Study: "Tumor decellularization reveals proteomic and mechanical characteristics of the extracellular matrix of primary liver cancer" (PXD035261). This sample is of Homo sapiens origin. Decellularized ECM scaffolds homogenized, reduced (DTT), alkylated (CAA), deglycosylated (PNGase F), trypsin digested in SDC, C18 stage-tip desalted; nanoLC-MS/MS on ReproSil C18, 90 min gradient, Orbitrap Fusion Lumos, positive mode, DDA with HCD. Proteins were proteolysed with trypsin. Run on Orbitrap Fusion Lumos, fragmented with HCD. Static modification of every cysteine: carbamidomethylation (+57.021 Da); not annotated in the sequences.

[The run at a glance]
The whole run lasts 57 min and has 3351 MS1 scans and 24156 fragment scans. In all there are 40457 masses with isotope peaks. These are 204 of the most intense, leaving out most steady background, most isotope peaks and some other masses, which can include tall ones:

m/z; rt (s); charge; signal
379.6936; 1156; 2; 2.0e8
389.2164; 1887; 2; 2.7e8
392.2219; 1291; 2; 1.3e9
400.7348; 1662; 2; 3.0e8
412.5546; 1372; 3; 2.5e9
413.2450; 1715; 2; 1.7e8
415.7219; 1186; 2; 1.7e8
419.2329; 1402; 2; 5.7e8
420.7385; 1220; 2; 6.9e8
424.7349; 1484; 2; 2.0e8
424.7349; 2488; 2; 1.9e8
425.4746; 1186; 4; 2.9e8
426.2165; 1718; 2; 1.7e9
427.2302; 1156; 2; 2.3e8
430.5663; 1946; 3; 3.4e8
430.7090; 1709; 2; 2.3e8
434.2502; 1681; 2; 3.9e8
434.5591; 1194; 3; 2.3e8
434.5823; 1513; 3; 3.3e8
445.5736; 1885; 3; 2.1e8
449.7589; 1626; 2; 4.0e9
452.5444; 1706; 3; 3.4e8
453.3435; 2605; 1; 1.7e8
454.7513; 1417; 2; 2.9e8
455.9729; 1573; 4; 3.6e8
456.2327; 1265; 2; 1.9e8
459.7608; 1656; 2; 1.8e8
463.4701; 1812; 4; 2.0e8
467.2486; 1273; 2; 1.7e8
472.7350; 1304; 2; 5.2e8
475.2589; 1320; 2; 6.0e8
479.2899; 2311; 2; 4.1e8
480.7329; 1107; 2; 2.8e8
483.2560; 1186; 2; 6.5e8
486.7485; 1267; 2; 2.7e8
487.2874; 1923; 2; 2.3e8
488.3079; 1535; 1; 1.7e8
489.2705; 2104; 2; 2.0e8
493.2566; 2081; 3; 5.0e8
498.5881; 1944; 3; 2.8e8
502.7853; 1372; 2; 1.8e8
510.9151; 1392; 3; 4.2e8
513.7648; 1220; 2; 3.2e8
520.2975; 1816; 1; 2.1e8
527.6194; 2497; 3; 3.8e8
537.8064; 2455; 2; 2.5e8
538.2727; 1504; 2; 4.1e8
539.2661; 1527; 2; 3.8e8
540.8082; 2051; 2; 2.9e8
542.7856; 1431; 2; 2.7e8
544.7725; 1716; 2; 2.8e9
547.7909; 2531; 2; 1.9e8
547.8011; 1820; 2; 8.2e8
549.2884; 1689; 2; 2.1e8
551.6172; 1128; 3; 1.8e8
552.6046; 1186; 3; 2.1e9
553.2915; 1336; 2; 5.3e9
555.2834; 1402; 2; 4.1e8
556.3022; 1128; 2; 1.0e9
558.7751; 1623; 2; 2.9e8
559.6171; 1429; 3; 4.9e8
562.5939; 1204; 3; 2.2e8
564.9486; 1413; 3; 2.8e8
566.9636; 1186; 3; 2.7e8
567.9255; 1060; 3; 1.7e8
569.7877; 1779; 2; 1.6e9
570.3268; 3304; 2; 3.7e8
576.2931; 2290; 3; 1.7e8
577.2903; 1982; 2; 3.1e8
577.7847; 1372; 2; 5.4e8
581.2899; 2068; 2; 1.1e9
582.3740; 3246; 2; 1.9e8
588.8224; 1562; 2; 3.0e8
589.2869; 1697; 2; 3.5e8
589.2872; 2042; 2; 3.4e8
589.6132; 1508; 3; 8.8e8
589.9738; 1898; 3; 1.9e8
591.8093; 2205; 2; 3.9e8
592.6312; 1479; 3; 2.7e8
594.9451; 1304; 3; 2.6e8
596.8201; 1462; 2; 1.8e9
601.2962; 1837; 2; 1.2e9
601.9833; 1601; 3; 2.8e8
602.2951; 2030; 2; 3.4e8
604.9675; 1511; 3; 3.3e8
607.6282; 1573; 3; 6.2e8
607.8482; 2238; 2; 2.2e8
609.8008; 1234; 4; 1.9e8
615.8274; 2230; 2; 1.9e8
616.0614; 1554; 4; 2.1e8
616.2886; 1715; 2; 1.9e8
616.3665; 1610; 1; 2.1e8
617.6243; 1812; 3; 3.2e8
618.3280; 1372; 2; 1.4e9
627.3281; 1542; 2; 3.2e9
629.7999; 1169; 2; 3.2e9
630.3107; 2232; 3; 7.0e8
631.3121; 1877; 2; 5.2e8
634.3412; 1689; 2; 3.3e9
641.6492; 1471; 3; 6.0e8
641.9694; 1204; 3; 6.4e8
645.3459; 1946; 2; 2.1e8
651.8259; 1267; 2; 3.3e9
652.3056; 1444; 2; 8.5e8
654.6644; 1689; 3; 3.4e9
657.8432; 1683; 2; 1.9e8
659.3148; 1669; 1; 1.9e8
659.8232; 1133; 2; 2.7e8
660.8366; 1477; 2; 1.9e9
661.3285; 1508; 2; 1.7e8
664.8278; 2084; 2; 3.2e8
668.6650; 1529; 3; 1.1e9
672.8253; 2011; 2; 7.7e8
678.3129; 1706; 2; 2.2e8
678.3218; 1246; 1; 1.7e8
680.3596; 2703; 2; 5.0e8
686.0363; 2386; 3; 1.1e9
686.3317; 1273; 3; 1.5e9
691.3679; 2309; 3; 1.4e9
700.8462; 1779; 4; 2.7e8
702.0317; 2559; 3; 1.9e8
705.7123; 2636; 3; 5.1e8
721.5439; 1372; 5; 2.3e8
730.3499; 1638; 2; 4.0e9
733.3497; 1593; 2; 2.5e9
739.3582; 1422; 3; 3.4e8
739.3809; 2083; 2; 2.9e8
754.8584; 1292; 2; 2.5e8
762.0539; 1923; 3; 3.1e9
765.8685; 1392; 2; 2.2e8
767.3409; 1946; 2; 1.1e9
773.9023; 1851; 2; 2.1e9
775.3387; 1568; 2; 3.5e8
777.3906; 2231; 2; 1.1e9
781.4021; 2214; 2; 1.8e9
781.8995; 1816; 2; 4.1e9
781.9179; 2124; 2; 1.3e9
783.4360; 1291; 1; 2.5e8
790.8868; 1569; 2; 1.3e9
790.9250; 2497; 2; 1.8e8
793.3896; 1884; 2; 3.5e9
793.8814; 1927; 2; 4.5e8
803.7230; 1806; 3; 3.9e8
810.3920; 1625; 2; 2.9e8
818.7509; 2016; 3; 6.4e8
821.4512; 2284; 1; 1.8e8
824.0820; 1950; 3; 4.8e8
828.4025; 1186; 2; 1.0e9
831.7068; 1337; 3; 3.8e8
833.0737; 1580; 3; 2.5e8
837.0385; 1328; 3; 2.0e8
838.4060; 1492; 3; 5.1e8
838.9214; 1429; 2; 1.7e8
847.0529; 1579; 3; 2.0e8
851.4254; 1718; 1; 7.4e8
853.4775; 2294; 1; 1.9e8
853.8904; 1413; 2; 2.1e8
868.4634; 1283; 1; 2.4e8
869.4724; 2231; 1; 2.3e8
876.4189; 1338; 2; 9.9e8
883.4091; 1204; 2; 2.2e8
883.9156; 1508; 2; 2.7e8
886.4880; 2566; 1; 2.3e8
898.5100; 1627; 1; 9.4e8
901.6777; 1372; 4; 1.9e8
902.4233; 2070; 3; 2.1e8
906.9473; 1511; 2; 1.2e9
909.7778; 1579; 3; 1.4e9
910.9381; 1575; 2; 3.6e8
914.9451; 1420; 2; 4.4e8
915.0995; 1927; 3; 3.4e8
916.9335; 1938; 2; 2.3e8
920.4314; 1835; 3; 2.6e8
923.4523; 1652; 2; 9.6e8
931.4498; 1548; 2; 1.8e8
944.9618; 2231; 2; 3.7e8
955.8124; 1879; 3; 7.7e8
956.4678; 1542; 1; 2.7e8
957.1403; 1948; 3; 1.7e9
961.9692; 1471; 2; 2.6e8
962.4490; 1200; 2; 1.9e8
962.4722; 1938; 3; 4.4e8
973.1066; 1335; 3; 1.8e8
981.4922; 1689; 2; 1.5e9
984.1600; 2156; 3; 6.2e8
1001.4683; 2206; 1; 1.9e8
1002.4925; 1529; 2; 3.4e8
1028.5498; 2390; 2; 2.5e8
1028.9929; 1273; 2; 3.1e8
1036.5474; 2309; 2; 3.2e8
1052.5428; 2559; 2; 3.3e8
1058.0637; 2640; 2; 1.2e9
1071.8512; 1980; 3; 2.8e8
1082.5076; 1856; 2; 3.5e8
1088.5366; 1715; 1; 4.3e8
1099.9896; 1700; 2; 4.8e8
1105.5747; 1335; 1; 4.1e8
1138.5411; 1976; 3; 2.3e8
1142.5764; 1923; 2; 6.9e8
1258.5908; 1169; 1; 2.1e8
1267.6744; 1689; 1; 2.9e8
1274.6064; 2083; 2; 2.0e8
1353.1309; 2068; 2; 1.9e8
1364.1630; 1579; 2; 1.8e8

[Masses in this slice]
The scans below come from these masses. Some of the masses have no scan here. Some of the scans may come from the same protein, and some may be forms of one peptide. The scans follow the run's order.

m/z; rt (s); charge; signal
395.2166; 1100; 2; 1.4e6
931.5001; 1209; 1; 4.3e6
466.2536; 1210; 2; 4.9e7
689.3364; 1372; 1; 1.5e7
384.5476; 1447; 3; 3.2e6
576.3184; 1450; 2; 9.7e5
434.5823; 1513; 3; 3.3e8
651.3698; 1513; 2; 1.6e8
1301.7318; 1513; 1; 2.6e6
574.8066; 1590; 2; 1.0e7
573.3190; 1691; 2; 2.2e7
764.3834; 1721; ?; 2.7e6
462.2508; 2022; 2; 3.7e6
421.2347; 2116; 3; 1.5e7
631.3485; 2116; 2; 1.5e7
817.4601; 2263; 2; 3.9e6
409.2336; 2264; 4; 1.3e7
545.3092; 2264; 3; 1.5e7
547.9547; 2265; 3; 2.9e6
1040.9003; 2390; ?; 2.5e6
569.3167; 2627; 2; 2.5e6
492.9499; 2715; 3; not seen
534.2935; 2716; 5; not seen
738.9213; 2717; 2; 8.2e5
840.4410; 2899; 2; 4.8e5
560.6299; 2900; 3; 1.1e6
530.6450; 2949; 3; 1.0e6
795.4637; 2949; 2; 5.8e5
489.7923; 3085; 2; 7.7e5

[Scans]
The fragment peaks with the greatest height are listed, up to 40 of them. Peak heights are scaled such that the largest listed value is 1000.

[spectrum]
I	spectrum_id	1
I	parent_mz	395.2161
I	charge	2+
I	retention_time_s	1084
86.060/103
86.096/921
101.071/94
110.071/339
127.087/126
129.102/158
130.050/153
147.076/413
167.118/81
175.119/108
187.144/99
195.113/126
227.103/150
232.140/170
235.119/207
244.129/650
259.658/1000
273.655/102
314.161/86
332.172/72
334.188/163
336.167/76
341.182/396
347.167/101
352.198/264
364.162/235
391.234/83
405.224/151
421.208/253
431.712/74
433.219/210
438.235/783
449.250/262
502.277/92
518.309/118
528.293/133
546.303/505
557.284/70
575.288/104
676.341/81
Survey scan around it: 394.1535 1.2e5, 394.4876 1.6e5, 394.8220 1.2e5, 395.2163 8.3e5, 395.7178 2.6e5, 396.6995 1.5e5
Candidate: ITHPPPQ
Probability correct: 99%
From: Inhibin beta E chain (INHBE, P58166)
Interpreted peaks:
| m/z | ion |
|---|---|
| 147.076 | y1 |
| 244.129 | y2 |
| 341.182 | y3 |
| 438.235 | y4 |
| 575.288 | y5 |
| 676.341 | y6 |
| 352.198 | b3 |
| 449.250 | b4 |
| 546.303 | b5 |
| 273.655 | b5^2+ |
| 130.050 | y1-17 |
| 227.103 | y2-17 |
| 421.208 | y4-17 |
| 334.188 | b3-18 |
| 528.293 | b5-18 |
| 187.144 | a2 |
| 518.309 | a5 |
| 167.118 | internal PP-28 |
| 195.113 | internal PP |
| 235.119 | internal HP |
| 332.172 | internal HPP |
| 336.167 | internal THP |
| 433.219 | internal THPP |
| 86.096 | imm(L/I) |
| 101.071 | imm(Q) |
| 110.071 | imm(H) |

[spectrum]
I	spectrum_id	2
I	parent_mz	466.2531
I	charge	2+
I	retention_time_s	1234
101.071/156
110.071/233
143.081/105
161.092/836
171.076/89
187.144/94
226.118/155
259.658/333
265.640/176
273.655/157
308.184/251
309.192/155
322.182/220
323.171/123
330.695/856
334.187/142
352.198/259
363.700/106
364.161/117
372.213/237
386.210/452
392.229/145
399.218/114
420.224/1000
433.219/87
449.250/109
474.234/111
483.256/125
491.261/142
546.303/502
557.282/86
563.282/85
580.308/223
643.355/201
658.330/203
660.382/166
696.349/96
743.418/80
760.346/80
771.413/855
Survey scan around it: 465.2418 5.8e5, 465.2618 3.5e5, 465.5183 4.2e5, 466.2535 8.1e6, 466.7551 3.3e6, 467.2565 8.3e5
Relative to scan 1, the neutral mass is about 142.07 Da heavier. Shared peaks include scan 1's b3, b4, b5 and b5^2+. Shifted by that mass: scan 1's y3 to 483.256 (y5 here), y4 to 580.308 (y6 here).
Candidate: ITHPPPQAA
Probability correct: 98%
From: Inhibin beta E chain (INHBE, P58166)
Interpreted peaks:
| m/z | ion |
|---|---|
| 161.092 | y2 |
| 483.256 | y5 |
| 580.308 | y6 |
| 352.198 | b3 |
| 449.250 | b4 |
| 546.303 | b5 |
| 273.655 | b5^2+ |
| 643.355 | b6 |
| 322.182 | b6^2+ |
| 771.413 | b7 |
| 143.081 | y2-18 |
| 563.282 | y6-17 |
| 334.187 | b3-18 |
| 187.144 | a2 |
| 743.418 | a7 |
| 226.118 | internal PQ |
| 323.171 | internal PPQ |
| 420.224 | internal PPPQ |
| 433.219 | internal THPP |
| 491.261 | internal PPPQA |
| 101.071 | imm(Q) |
| 110.071 | imm(H) |

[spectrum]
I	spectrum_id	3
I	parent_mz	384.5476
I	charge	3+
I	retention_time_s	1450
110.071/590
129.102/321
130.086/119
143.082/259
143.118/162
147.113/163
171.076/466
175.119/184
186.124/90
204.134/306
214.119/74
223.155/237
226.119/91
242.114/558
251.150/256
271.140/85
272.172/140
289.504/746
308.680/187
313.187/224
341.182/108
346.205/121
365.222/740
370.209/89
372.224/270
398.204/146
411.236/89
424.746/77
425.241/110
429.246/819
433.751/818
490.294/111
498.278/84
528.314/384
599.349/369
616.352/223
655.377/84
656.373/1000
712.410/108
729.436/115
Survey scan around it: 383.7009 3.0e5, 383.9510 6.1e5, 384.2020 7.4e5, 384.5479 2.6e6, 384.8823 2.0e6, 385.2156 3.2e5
Candidate: DGLHLTSRPR
Probability correct: 99%
From: Inhibin beta E chain (INHBE, P58166)
Interpreted peaks:
| m/z | ion |
|---|---|
| 175.119 | y1 |
| 272.172 | y2 |
| 616.352 | y5 |
| 308.680 | y5^2+ |
| 729.436 | y6 |
| 365.222 | y6^2+ |
| 433.751 | y7^2+ |
| 289.504 | y7^3+ |
| 490.294 | y8^2+ |
| 346.205 | y9^3+ |
| 498.278 | y4-17 |
| 712.410 | y6-17 |
| 424.746 | y7-18^2+ |
| 425.241 | y7-17^2+ |
| 110.071 | imm(H) |

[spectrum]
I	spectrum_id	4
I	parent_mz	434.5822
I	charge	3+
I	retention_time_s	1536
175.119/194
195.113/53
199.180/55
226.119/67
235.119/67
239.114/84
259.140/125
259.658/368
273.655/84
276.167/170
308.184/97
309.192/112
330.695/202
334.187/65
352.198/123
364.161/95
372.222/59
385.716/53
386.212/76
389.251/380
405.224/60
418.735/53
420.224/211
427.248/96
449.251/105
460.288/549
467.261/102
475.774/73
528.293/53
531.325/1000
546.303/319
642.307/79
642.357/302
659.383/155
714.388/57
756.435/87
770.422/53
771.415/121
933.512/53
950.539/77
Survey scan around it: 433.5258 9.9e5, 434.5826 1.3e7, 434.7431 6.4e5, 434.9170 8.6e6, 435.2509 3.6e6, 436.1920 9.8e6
Relative to scan 2, the neutral mass is about 370.23 Da heavier. Shared peaks include scan 2's b3, b4, b5, b5^2+ and b7. Moved by the same mass: scan 2's y2 to 531.325 (y5 here), y6 to 950.539 (y9 here).
Candidate: ITHPPPQAALTR
Probability correct: 99%
From: Inhibin beta E chain (INHBE, P58166)
Interpreted peaks:
| m/z | ion |
|---|---|
| 175.119 | y1 |
| 276.167 | y2 |
| 389.251 | y3 |
| 460.288 | y4 |
| 531.325 | y5 |
| 659.383 | y6 |
| 756.435 | y7 |
| 427.248 | y8^2+ |
| 950.539 | y9 |
| 475.774 | y9^2+ |
| 352.198 | b3 |
| 449.251 | b4 |
| 546.303 | b5 |
| 273.655 | b5^2+ |
| 771.415 | b7 |
| 386.212 | b7^2+ |
| 259.140 | y2-17 |
| 372.222 | y3-17 |
| 642.357 | y6-17 |
| 418.735 | y8-17^2+ |
| 933.512 | y9-17 |
| 467.261 | y9-17^2+ |
| 334.187 | b3-18 |
| 528.293 | b5-18 |
| 195.113 | internal PP |
| 226.119 | internal PQ |
| 235.119 | internal HP |
| 239.114 | internal TH |
| 420.224 | internal PPPQ |

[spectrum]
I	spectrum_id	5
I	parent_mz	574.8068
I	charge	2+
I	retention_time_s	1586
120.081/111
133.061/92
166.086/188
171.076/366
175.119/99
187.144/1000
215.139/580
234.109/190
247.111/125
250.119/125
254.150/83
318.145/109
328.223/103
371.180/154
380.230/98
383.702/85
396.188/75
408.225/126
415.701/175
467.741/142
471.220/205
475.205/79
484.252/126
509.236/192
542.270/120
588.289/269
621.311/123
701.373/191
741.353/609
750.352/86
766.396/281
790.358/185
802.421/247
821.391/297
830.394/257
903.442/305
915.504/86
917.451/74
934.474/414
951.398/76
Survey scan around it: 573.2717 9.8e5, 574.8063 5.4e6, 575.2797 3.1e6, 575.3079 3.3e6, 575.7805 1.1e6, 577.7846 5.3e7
Candidate: TLLAEHHITN
Probability correct: 99%
From: Inhibin beta E chain (INHBE, P58166)
Interpreted peaks:
| m/z | ion |
|---|---|
| 133.061 | y1 |
| 234.109 | y2 |
| 484.252 | y4 |
| 621.311 | y5 |
| 750.352 | y6 |
| 821.391 | y7 |
| 934.474 | y8 |
| 467.741 | y8^2+ |
| 215.139 | b2 |
| 328.223 | b3 |
| 802.421 | b7 |
| 915.504 | b8 |
| 917.451 | y8-17 |
| 187.144 | a2 |
| 475.205 | internal AEHH |

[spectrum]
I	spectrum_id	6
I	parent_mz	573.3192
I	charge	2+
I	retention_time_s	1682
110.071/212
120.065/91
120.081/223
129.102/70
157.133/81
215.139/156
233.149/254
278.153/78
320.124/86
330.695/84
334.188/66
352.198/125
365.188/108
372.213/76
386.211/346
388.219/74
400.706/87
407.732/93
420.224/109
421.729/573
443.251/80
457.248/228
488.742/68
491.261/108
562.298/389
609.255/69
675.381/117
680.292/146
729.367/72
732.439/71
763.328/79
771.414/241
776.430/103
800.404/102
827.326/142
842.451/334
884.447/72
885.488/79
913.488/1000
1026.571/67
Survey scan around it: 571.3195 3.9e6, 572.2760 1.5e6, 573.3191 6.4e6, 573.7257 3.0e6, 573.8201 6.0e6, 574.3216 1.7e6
Compared with scan 4, this peptide measures about 156.10 Da lighter. Shared peaks include scan 4's b3, b7 and b7^2+. Shifted by that mass: scan 4's y2 to 120.065 (y1 here), y3 to 233.149 (y2 here).
Candidate: ITHPPPQAALT
Probability correct: 99%
From: Inhibin beta E chain (INHBE, P58166)
Interpreted peaks:
| m/z | ion |
|---|---|
| 120.065 | y1 |
| 233.149 | y2 |
| 215.139 | b2 |
| 352.198 | b3 |
| 771.414 | b7 |
| 386.211 | b7^2+ |
| 842.451 | b8 |
| 421.729 | b8^2+ |
| 913.488 | b9 |
| 457.248 | b9^2+ |
| 1026.571 | b10 |
| 776.430 | y8-18 |
| 334.188 | b3-18 |
| 885.488 | a9 |
| 420.224 | internal PPPQ |
| 491.261 | internal PPPQA |
| 562.298 | internal PPPQAA |
| 110.071 | imm(H) |

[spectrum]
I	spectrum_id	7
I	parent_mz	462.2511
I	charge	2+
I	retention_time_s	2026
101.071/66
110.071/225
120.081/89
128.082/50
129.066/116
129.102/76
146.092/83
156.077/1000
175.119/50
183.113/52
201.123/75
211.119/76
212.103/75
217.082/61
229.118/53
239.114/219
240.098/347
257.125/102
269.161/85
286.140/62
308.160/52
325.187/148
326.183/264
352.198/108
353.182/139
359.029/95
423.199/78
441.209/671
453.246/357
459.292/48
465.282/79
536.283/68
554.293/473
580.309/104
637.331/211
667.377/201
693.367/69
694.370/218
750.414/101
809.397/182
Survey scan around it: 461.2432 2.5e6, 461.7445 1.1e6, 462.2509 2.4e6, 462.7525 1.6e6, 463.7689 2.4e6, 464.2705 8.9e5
Candidate: QQILDGLH
Probability correct: 99%
From: Inhibin beta E chain (INHBE, P58166)
Interpreted peaks:
| m/z | ion |
|---|---|
| 156.077 | y1 |
| 269.161 | y2 |
| 326.183 | y3 |
| 441.209 | y4 |
| 554.293 | y5 |
| 667.377 | y6 |
| 257.125 | b2 |
| 423.199 | y4-18 |
| 212.103 | y4-18^2+ |
| 536.283 | y5-18 |
| 325.187 | y6-18^2+ |
| 239.114 | b2-18 |
| 240.098 | b2-17 |
| 352.198 | b3-18 |
| 353.182 | b3-17 |
| 465.282 | b4-18 |
| 580.309 | b5-18 |
| 637.331 | b6-18 |
| 750.414 | b7-18 |
| 101.071 | a1 |
| 453.246 | p-18^2+ |
| 201.123 | internal LD-28 |
| 229.118 | internal LD |
| 286.140 | internal LDG |
| 110.071 | imm(H) |

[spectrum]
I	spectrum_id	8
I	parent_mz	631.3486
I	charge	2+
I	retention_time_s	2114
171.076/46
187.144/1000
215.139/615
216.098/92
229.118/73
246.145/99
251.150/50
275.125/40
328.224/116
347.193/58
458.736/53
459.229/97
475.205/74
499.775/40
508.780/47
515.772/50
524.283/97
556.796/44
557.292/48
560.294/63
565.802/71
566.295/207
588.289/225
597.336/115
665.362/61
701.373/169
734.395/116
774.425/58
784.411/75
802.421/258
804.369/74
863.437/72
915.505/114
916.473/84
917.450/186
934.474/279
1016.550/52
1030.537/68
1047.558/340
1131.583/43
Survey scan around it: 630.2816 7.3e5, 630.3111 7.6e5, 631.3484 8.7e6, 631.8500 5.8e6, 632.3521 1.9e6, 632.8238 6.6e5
Relative to scan 5, this peptide measures about 113.08 Da heavier. Shared peaks include that scan's b2, b3, b7 and b8. Shifted by that mass: scan 5's y1 to 246.145 (y2 here), y2 to 347.193 (y3 here), y4 to 597.336 (y5 here), y5 to 734.395 (y6 here), y6 to 863.437 (y7 here).
Candidate: TLLAEHHITNL
Probability correct: 99%
From: Inhibin beta E chain (INHBE, P58166)
Interpreted peaks:
| m/z | ion |
|---|---|
| 246.145 | y2 |
| 347.193 | y3 |
| 597.336 | y5 |
| 734.395 | y6 |
| 863.437 | y7 |
| 934.474 | y8 |
| 1047.558 | y9 |
| 524.283 | y9^2+ |
| 215.139 | b2 |
| 328.224 | b3 |
| 665.362 | b6 |
| 802.421 | b7 |
| 915.505 | b8 |
| 1016.550 | b9 |
| 508.780 | b9^2+ |
| 565.802 | b10^2+ |
| 229.118 | y2-17 |
| 917.450 | y8-17 |
| 458.736 | y8-18^2+ |
| 459.229 | y8-17^2+ |
| 1030.537 | y9-17 |
| 515.772 | y9-17^2+ |
| 784.411 | b7-18 |
| 499.775 | b9-18^2+ |
| 556.796 | b10-18^2+ |
| 557.292 | b10-17^2+ |
| 187.144 | a2 |
| 774.425 | a7 |
| 216.098 | internal TN |
| 251.150 | internal HI |
| 275.125 | internal HH |
| 475.205 | internal AEHH |

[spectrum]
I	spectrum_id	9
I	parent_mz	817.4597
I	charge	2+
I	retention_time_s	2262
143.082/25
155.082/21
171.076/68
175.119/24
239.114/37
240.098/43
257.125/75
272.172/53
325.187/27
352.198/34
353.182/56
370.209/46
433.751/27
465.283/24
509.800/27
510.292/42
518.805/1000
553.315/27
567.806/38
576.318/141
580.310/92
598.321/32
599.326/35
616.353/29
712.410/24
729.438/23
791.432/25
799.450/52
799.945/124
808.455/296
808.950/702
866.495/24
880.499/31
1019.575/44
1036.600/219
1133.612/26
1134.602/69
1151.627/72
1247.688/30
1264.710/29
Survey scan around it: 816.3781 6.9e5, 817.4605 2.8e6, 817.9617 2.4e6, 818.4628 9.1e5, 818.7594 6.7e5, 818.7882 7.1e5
Against scan 3, the neutral mass is about 482.28 Da heavier. Recurring here: that scan's y1, y2, y5, y6 and y7^2+.
Candidate: QQILDGLHLTSRPR
Probability correct: 99%
From: Inhibin beta E chain (INHBE, P58166)
Interpreted peaks:
| m/z | ion |
|---|---|
| 175.119 | y1 |
| 272.172 | y2 |
| 616.353 | y5 |
| 729.438 | y6 |
| 866.495 | y7 |
| 433.751 | y7^2+ |
| 1036.600 | y9 |
| 518.805 | y9^2+ |
| 1151.627 | y10 |
| 576.318 | y10^2+ |
| 1264.710 | y11 |
| 257.125 | b2 |
| 370.209 | b3 |
| 598.321 | b5 |
| 599.326 | y5-17 |
| 712.410 | y6-17 |
| 1019.575 | y9-17 |
| 509.800 | y9-18^2+ |
| 510.292 | y9-17^2+ |
| 1133.612 | y10-18 |
| 1134.602 | y10-17 |
| 567.806 | y10-17^2+ |
| 1247.688 | y11-17 |
| 239.114 | b2-18 |
| 240.098 | b2-17 |
| 352.198 | b3-18 |
| 353.182 | b3-17 |
| 465.283 | b4-18 |
| 580.310 | b5-18 |
| 808.455 | p-18^2+ |
| 808.950 | p-17^2+ |

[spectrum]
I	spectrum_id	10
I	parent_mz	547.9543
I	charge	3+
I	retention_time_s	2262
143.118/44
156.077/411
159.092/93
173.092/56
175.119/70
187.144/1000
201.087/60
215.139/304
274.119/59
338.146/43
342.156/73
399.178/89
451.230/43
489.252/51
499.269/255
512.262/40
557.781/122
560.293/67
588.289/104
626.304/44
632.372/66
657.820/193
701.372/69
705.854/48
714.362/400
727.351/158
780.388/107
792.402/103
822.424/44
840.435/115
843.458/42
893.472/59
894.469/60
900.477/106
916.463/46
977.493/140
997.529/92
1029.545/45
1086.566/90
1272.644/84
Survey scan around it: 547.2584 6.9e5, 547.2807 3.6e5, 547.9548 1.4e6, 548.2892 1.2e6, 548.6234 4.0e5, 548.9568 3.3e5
Against scan 8, the neutral mass is about 380.16 Da heavier. The peaks in common include that scan's b2. Shifted by that mass, divided by the ion's charge: scan 8's y2 to 626.304 (y5 here), y3 to 727.351 (y6 here), y5 to 977.493 (y8 here), y9^2+ to 714.362 (y12^2+ here).
Candidate: TLLAEHHITNLGWH
Probability correct: 99%
From: Inhibin beta E chain (INHBE, P58166)
Interpreted peaks:
| m/z | ion |
|---|---|
| 156.077 | y1 |
| 342.156 | y2 |
| 399.178 | y3 |
| 512.262 | y4 |
| 626.304 | y5 |
| 727.351 | y6 |
| 840.435 | y7 |
| 977.493 | y8 |
| 489.252 | y8^2+ |
| 557.781 | y9^2+ |
| 657.820 | y11^2+ |
| 714.362 | y12^2+ |
| 215.139 | b2 |
| 822.424 | y7-18 |
| 705.854 | y12-17^2+ |
| 187.144 | a2 |
| 173.092 | internal AE-28 |
| 201.087 | internal AE |
| 338.146 | internal AEH |
| 451.230 | internal LAEH |
| 159.092 | imm(W) |

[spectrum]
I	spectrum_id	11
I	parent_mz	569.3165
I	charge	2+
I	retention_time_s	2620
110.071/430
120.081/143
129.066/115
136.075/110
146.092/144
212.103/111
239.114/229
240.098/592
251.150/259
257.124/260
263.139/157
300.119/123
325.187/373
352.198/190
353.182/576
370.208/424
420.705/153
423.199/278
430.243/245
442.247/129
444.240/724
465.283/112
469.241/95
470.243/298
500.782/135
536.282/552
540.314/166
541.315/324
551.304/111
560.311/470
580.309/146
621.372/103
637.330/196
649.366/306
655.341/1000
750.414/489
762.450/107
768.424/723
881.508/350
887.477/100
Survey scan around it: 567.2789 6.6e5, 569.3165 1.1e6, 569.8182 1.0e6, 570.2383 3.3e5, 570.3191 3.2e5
Compared with scan 7, this peptide measures about 214.13 Da heavier. Shared peaks include scan 7's b2. Moved by the same mass: scan 7's y3 to 540.314 (y5 here), y6 to 881.508 (y8 here).
Candidate: QQILDGLHLT
Probability correct: 99%
From: Inhibin beta E chain (INHBE, P58166)
Interpreted peaks:
| m/z | ion |
|---|---|
| 540.314 | y5 |
| 881.508 | y8 |
| 257.124 | b2 |
| 370.208 | b3 |
| 655.341 | b6 |
| 768.424 | b7 |
| 239.114 | b2-18 |
| 240.098 | b2-17 |
| 352.198 | b3-18 |
| 353.182 | b3-17 |
| 465.283 | b4-18 |
| 580.309 | b5-18 |
| 637.330 | b6-18 |
| 750.414 | b7-18 |
| 887.477 | b8-18 |
| 444.240 | b8-18^2+ |
| 500.782 | b9-18^2+ |
| 560.311 | p-18^2+ |
| 251.150 | internal LH |
| 423.199 | internal DGLH |
| 110.071 | imm(H) |

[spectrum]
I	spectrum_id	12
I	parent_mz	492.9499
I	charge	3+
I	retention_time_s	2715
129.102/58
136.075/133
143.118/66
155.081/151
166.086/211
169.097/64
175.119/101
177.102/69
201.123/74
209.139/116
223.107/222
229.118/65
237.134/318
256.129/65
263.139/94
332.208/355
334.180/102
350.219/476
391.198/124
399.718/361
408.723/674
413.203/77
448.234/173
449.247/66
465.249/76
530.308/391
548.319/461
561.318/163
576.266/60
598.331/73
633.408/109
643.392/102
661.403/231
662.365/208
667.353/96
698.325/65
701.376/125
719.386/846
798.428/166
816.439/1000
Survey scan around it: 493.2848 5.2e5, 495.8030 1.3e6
Candidate: HVLPTLPGTLCLR
Probability correct: 99%
From: Inhibin beta E chain (INHBE, P58166)
Interpreted peaks:
| m/z | ion |
|---|---|
| 175.119 | y1 |
| 448.234 | y3 |
| 561.318 | y4 |
| 662.365 | y5 |
| 719.386 | y6 |
| 816.439 | y7 |
| 408.723 | y7^2+ |
| 237.134 | b2 |
| 350.219 | b3 |
| 548.319 | b5 |
| 661.403 | b6 |
| 701.376 | y6-18 |
| 798.428 | y7-18 |
| 399.718 | y7-18^2+ |
| 332.208 | b3-18 |
| 530.308 | b5-18 |
| 643.392 | b6-18 |
| 209.139 | a2 |
| 633.408 | a6 |
| 155.081 | internal PG |
| 256.129 | internal PGT |

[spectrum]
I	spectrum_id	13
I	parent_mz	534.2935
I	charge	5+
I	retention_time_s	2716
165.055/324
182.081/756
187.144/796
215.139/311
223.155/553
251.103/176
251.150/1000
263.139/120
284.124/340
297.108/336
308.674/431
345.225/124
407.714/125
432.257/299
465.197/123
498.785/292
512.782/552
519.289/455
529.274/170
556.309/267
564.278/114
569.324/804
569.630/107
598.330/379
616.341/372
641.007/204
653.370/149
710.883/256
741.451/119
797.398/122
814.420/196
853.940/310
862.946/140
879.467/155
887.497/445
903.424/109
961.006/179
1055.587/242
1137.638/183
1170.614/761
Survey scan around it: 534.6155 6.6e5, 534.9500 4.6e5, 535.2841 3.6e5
Candidate: TLLAEHHITNLGWHTLTLPSSGLR
Probability correct: 90%
From: Inhibin beta E chain (INHBE, P58166)
Interpreted peaks:
| m/z | ion |
|---|---|
| 345.225 | y3 |
| 432.257 | y4 |
| 519.289 | y5 |
| 616.341 | y6 |
| 308.674 | y6^2+ |
| 1170.614 | y21^2+ |
| 215.139 | b2 |
| 862.946 | b15^2+ |
| 598.330 | y6-18 |
| 853.940 | b15-18^2+ |
| 961.006 | b17-18^2+ |
| 187.144 | a2 |

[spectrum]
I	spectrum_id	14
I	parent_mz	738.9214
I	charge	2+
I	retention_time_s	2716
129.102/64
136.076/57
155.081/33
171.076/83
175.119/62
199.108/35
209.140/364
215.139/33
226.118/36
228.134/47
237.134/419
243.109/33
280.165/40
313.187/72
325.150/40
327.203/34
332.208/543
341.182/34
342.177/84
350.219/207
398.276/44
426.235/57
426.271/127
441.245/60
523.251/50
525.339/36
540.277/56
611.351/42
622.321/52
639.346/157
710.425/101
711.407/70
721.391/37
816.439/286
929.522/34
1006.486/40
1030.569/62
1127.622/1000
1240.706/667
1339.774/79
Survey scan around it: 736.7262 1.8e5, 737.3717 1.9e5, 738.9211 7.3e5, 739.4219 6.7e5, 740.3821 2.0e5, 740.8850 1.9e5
The same neutral mass as scan 12, in a different charge state and at about the same time. The peaks in common include that scan's b2, b3, y1 and y7.
Candidate: HVLPTLPGTLCLR
Probability correct: 99%
From: Inhibin beta E chain (INHBE, P58166)
Interpreted peaks:
| m/z | ion |
|---|---|
| 175.119 | y1 |
| 816.439 | y7 |
| 929.522 | y8 |
| 1030.569 | y9 |
| 1127.622 | y10 |
| 1240.706 | y11 |
| 1339.774 | y12 |
| 237.134 | b2 |
| 350.219 | b3 |
| 332.208 | b3-18 |
| 209.140 | a2 |
| 155.081 | internal PG |
| 199.108 | internal PT |
| 215.139 | internal TL |

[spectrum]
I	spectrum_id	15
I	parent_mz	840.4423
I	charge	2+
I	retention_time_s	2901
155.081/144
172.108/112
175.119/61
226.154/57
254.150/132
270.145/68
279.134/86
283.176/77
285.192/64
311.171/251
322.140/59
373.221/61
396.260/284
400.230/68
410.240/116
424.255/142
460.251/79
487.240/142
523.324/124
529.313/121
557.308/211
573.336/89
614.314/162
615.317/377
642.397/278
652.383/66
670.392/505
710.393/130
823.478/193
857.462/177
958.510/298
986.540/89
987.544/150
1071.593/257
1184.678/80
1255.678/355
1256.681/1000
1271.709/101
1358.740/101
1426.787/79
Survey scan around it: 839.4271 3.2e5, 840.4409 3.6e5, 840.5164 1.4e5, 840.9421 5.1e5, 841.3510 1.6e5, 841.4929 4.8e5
Candidate: SAYSSLLTFHLSTPR
Probability correct: 99%
From: Inhibin beta E chain (INHBE, P58166)
Interpreted peaks:
| m/z | ion |
|---|---|
| 175.119 | y1 |
| 373.221 | y3 |
| 460.251 | y4 |
| 573.336 | y5 |
| 710.393 | y6 |
| 857.462 | y7 |
| 958.510 | y8 |
| 1071.593 | y9 |
| 1184.678 | y10 |
| 1271.709 | y11 |
| 1358.740 | y12 |
| 322.140 | b3 |

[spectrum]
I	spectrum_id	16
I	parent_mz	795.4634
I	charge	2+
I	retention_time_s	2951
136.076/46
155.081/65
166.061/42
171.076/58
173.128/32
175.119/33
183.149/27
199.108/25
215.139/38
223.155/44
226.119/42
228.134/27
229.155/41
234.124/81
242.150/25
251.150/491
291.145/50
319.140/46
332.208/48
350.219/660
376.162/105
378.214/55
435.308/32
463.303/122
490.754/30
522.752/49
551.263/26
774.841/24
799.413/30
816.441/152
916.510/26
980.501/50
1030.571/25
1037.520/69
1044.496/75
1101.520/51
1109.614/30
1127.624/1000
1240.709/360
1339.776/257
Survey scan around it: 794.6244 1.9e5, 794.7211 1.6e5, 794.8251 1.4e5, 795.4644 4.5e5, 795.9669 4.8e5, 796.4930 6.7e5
Against scan 14, this peptide measures about 113.08 Da heavier. Shared peaks include scan 14's y1, y7, y9, y10, y11 and y12. Shifted by that mass: that scan's b2 to 350.219 (b3 here), b3 to 463.303 (b4 here).
Candidate: LHVLPTLPGTLCLR
Probability correct: 90%
From: Inhibin beta E chain (INHBE, P58166)
Interpreted peaks:
| m/z | ion |
|---|---|
| 175.119 | y1 |
| 816.441 | y7 |
| 1030.571 | y9 |
| 1127.624 | y10 |
| 1240.709 | y11 |
| 1339.776 | y12 |
| 251.150 | b2 |
| 350.219 | b3 |
| 463.303 | b4 |
| 799.413 | y7-17 |
| 1109.614 | y10-18 |
| 332.208 | b3-18 |
| 223.155 | a2 |
| 435.308 | a4 |
| 155.081 | internal PG |
| 199.108 | internal PT |
| 215.139 | internal TL |

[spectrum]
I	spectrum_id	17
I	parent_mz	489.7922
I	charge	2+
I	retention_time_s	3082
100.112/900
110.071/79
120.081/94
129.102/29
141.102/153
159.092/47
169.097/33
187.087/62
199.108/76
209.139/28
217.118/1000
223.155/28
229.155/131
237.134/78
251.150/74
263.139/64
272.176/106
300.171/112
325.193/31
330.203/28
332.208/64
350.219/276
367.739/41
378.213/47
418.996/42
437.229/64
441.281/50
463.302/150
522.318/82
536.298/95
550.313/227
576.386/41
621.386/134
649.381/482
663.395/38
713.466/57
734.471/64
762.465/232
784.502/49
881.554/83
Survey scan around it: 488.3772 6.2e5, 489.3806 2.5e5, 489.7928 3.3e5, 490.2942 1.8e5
Candidate: LWLHVLPT
Probability correct: 90%
From: Inhibin beta E chain (INHBE, P58166)
Interpreted peaks:
| m/z | ion |
|---|---|
| 217.118 | y2 |
| 330.203 | y3 |
| 300.171 | b2 |
| 550.313 | b4 |
| 649.381 | b5 |
| 325.193 | b5^2+ |
| 762.465 | b6 |
| 199.108 | y2-18 |
| 272.176 | a2 |
| 522.318 | a4 |
| 621.386 | a5 |
| 734.471 | a6 |
| 209.139 | internal HV-28 |
| 223.155 | internal LH-28 |
| 237.134 | internal HV |
| 251.150 | internal LH |
| 350.219 | internal LHV |
| 437.229 | internal WLH |
| 463.302 | internal LHVL |
| 536.298 | internal WLHV |
| 110.071 | imm(H) |
| 159.092 | imm(W) |

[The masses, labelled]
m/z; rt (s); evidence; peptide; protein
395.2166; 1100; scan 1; ITHPPPQ; INHBE
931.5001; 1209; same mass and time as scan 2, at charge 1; ITHPPPQAA; INHBE
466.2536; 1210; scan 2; ITHPPPQAA; INHBE
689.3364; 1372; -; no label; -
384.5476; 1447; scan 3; DGLHLTSRPR; INHBE
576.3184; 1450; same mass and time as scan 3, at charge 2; DGLHLTSRPR; INHBE
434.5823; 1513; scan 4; ITHPPPQAALTR; INHBE
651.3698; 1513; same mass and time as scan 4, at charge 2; ITHPPPQAALTR; INHBE
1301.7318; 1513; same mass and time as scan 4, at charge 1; ITHPPPQAALTR; INHBE
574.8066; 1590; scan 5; TLLAEHHITN; INHBE
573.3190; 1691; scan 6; ITHPPPQAALT; INHBE
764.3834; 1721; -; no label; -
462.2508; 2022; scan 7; QQILDGLH; INHBE
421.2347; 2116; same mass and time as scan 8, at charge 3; TLLAEHHITNL; INHBE
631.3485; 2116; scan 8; TLLAEHHITNL; INHBE
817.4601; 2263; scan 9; QQILDGLHLTSRPR; INHBE
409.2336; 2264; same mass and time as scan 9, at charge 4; QQILDGLHLTSRPR; INHBE
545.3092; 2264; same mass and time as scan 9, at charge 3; QQILDGLHLTSRPR; INHBE
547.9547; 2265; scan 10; TLLAEHHITNLGWH; INHBE
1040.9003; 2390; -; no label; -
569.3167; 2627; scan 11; QQILDGLHLT; INHBE
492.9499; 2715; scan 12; HVLPTLPGTLCLR; INHBE
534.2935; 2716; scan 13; TLLAEHHITNLGWHTLTLPSSGLR; INHBE
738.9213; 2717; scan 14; HVLPTLPGTLCLR; INHBE
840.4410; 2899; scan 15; SAYSSLLTFHLSTPR; INHBE
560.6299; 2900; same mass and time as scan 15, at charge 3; SAYSSLLTFHLSTPR; INHBE
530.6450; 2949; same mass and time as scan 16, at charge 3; LHVLPTLPGTLCLR; INHBE
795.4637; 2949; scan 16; LHVLPTLPGTLCLR; INHBE
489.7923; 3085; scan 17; LWLHVLPT; INHBE

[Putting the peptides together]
- Scans 1, 2, 3, 4, 5, 6, 7, 8, 9, 10, 11, 12, 13, 14, 15, 16 and 17: 16 peptides of Inhibin beta E chain (INHBE, P58166). These scans cover residues 49-74, 103-117, 126-141 and 156-179 of its 350 residues.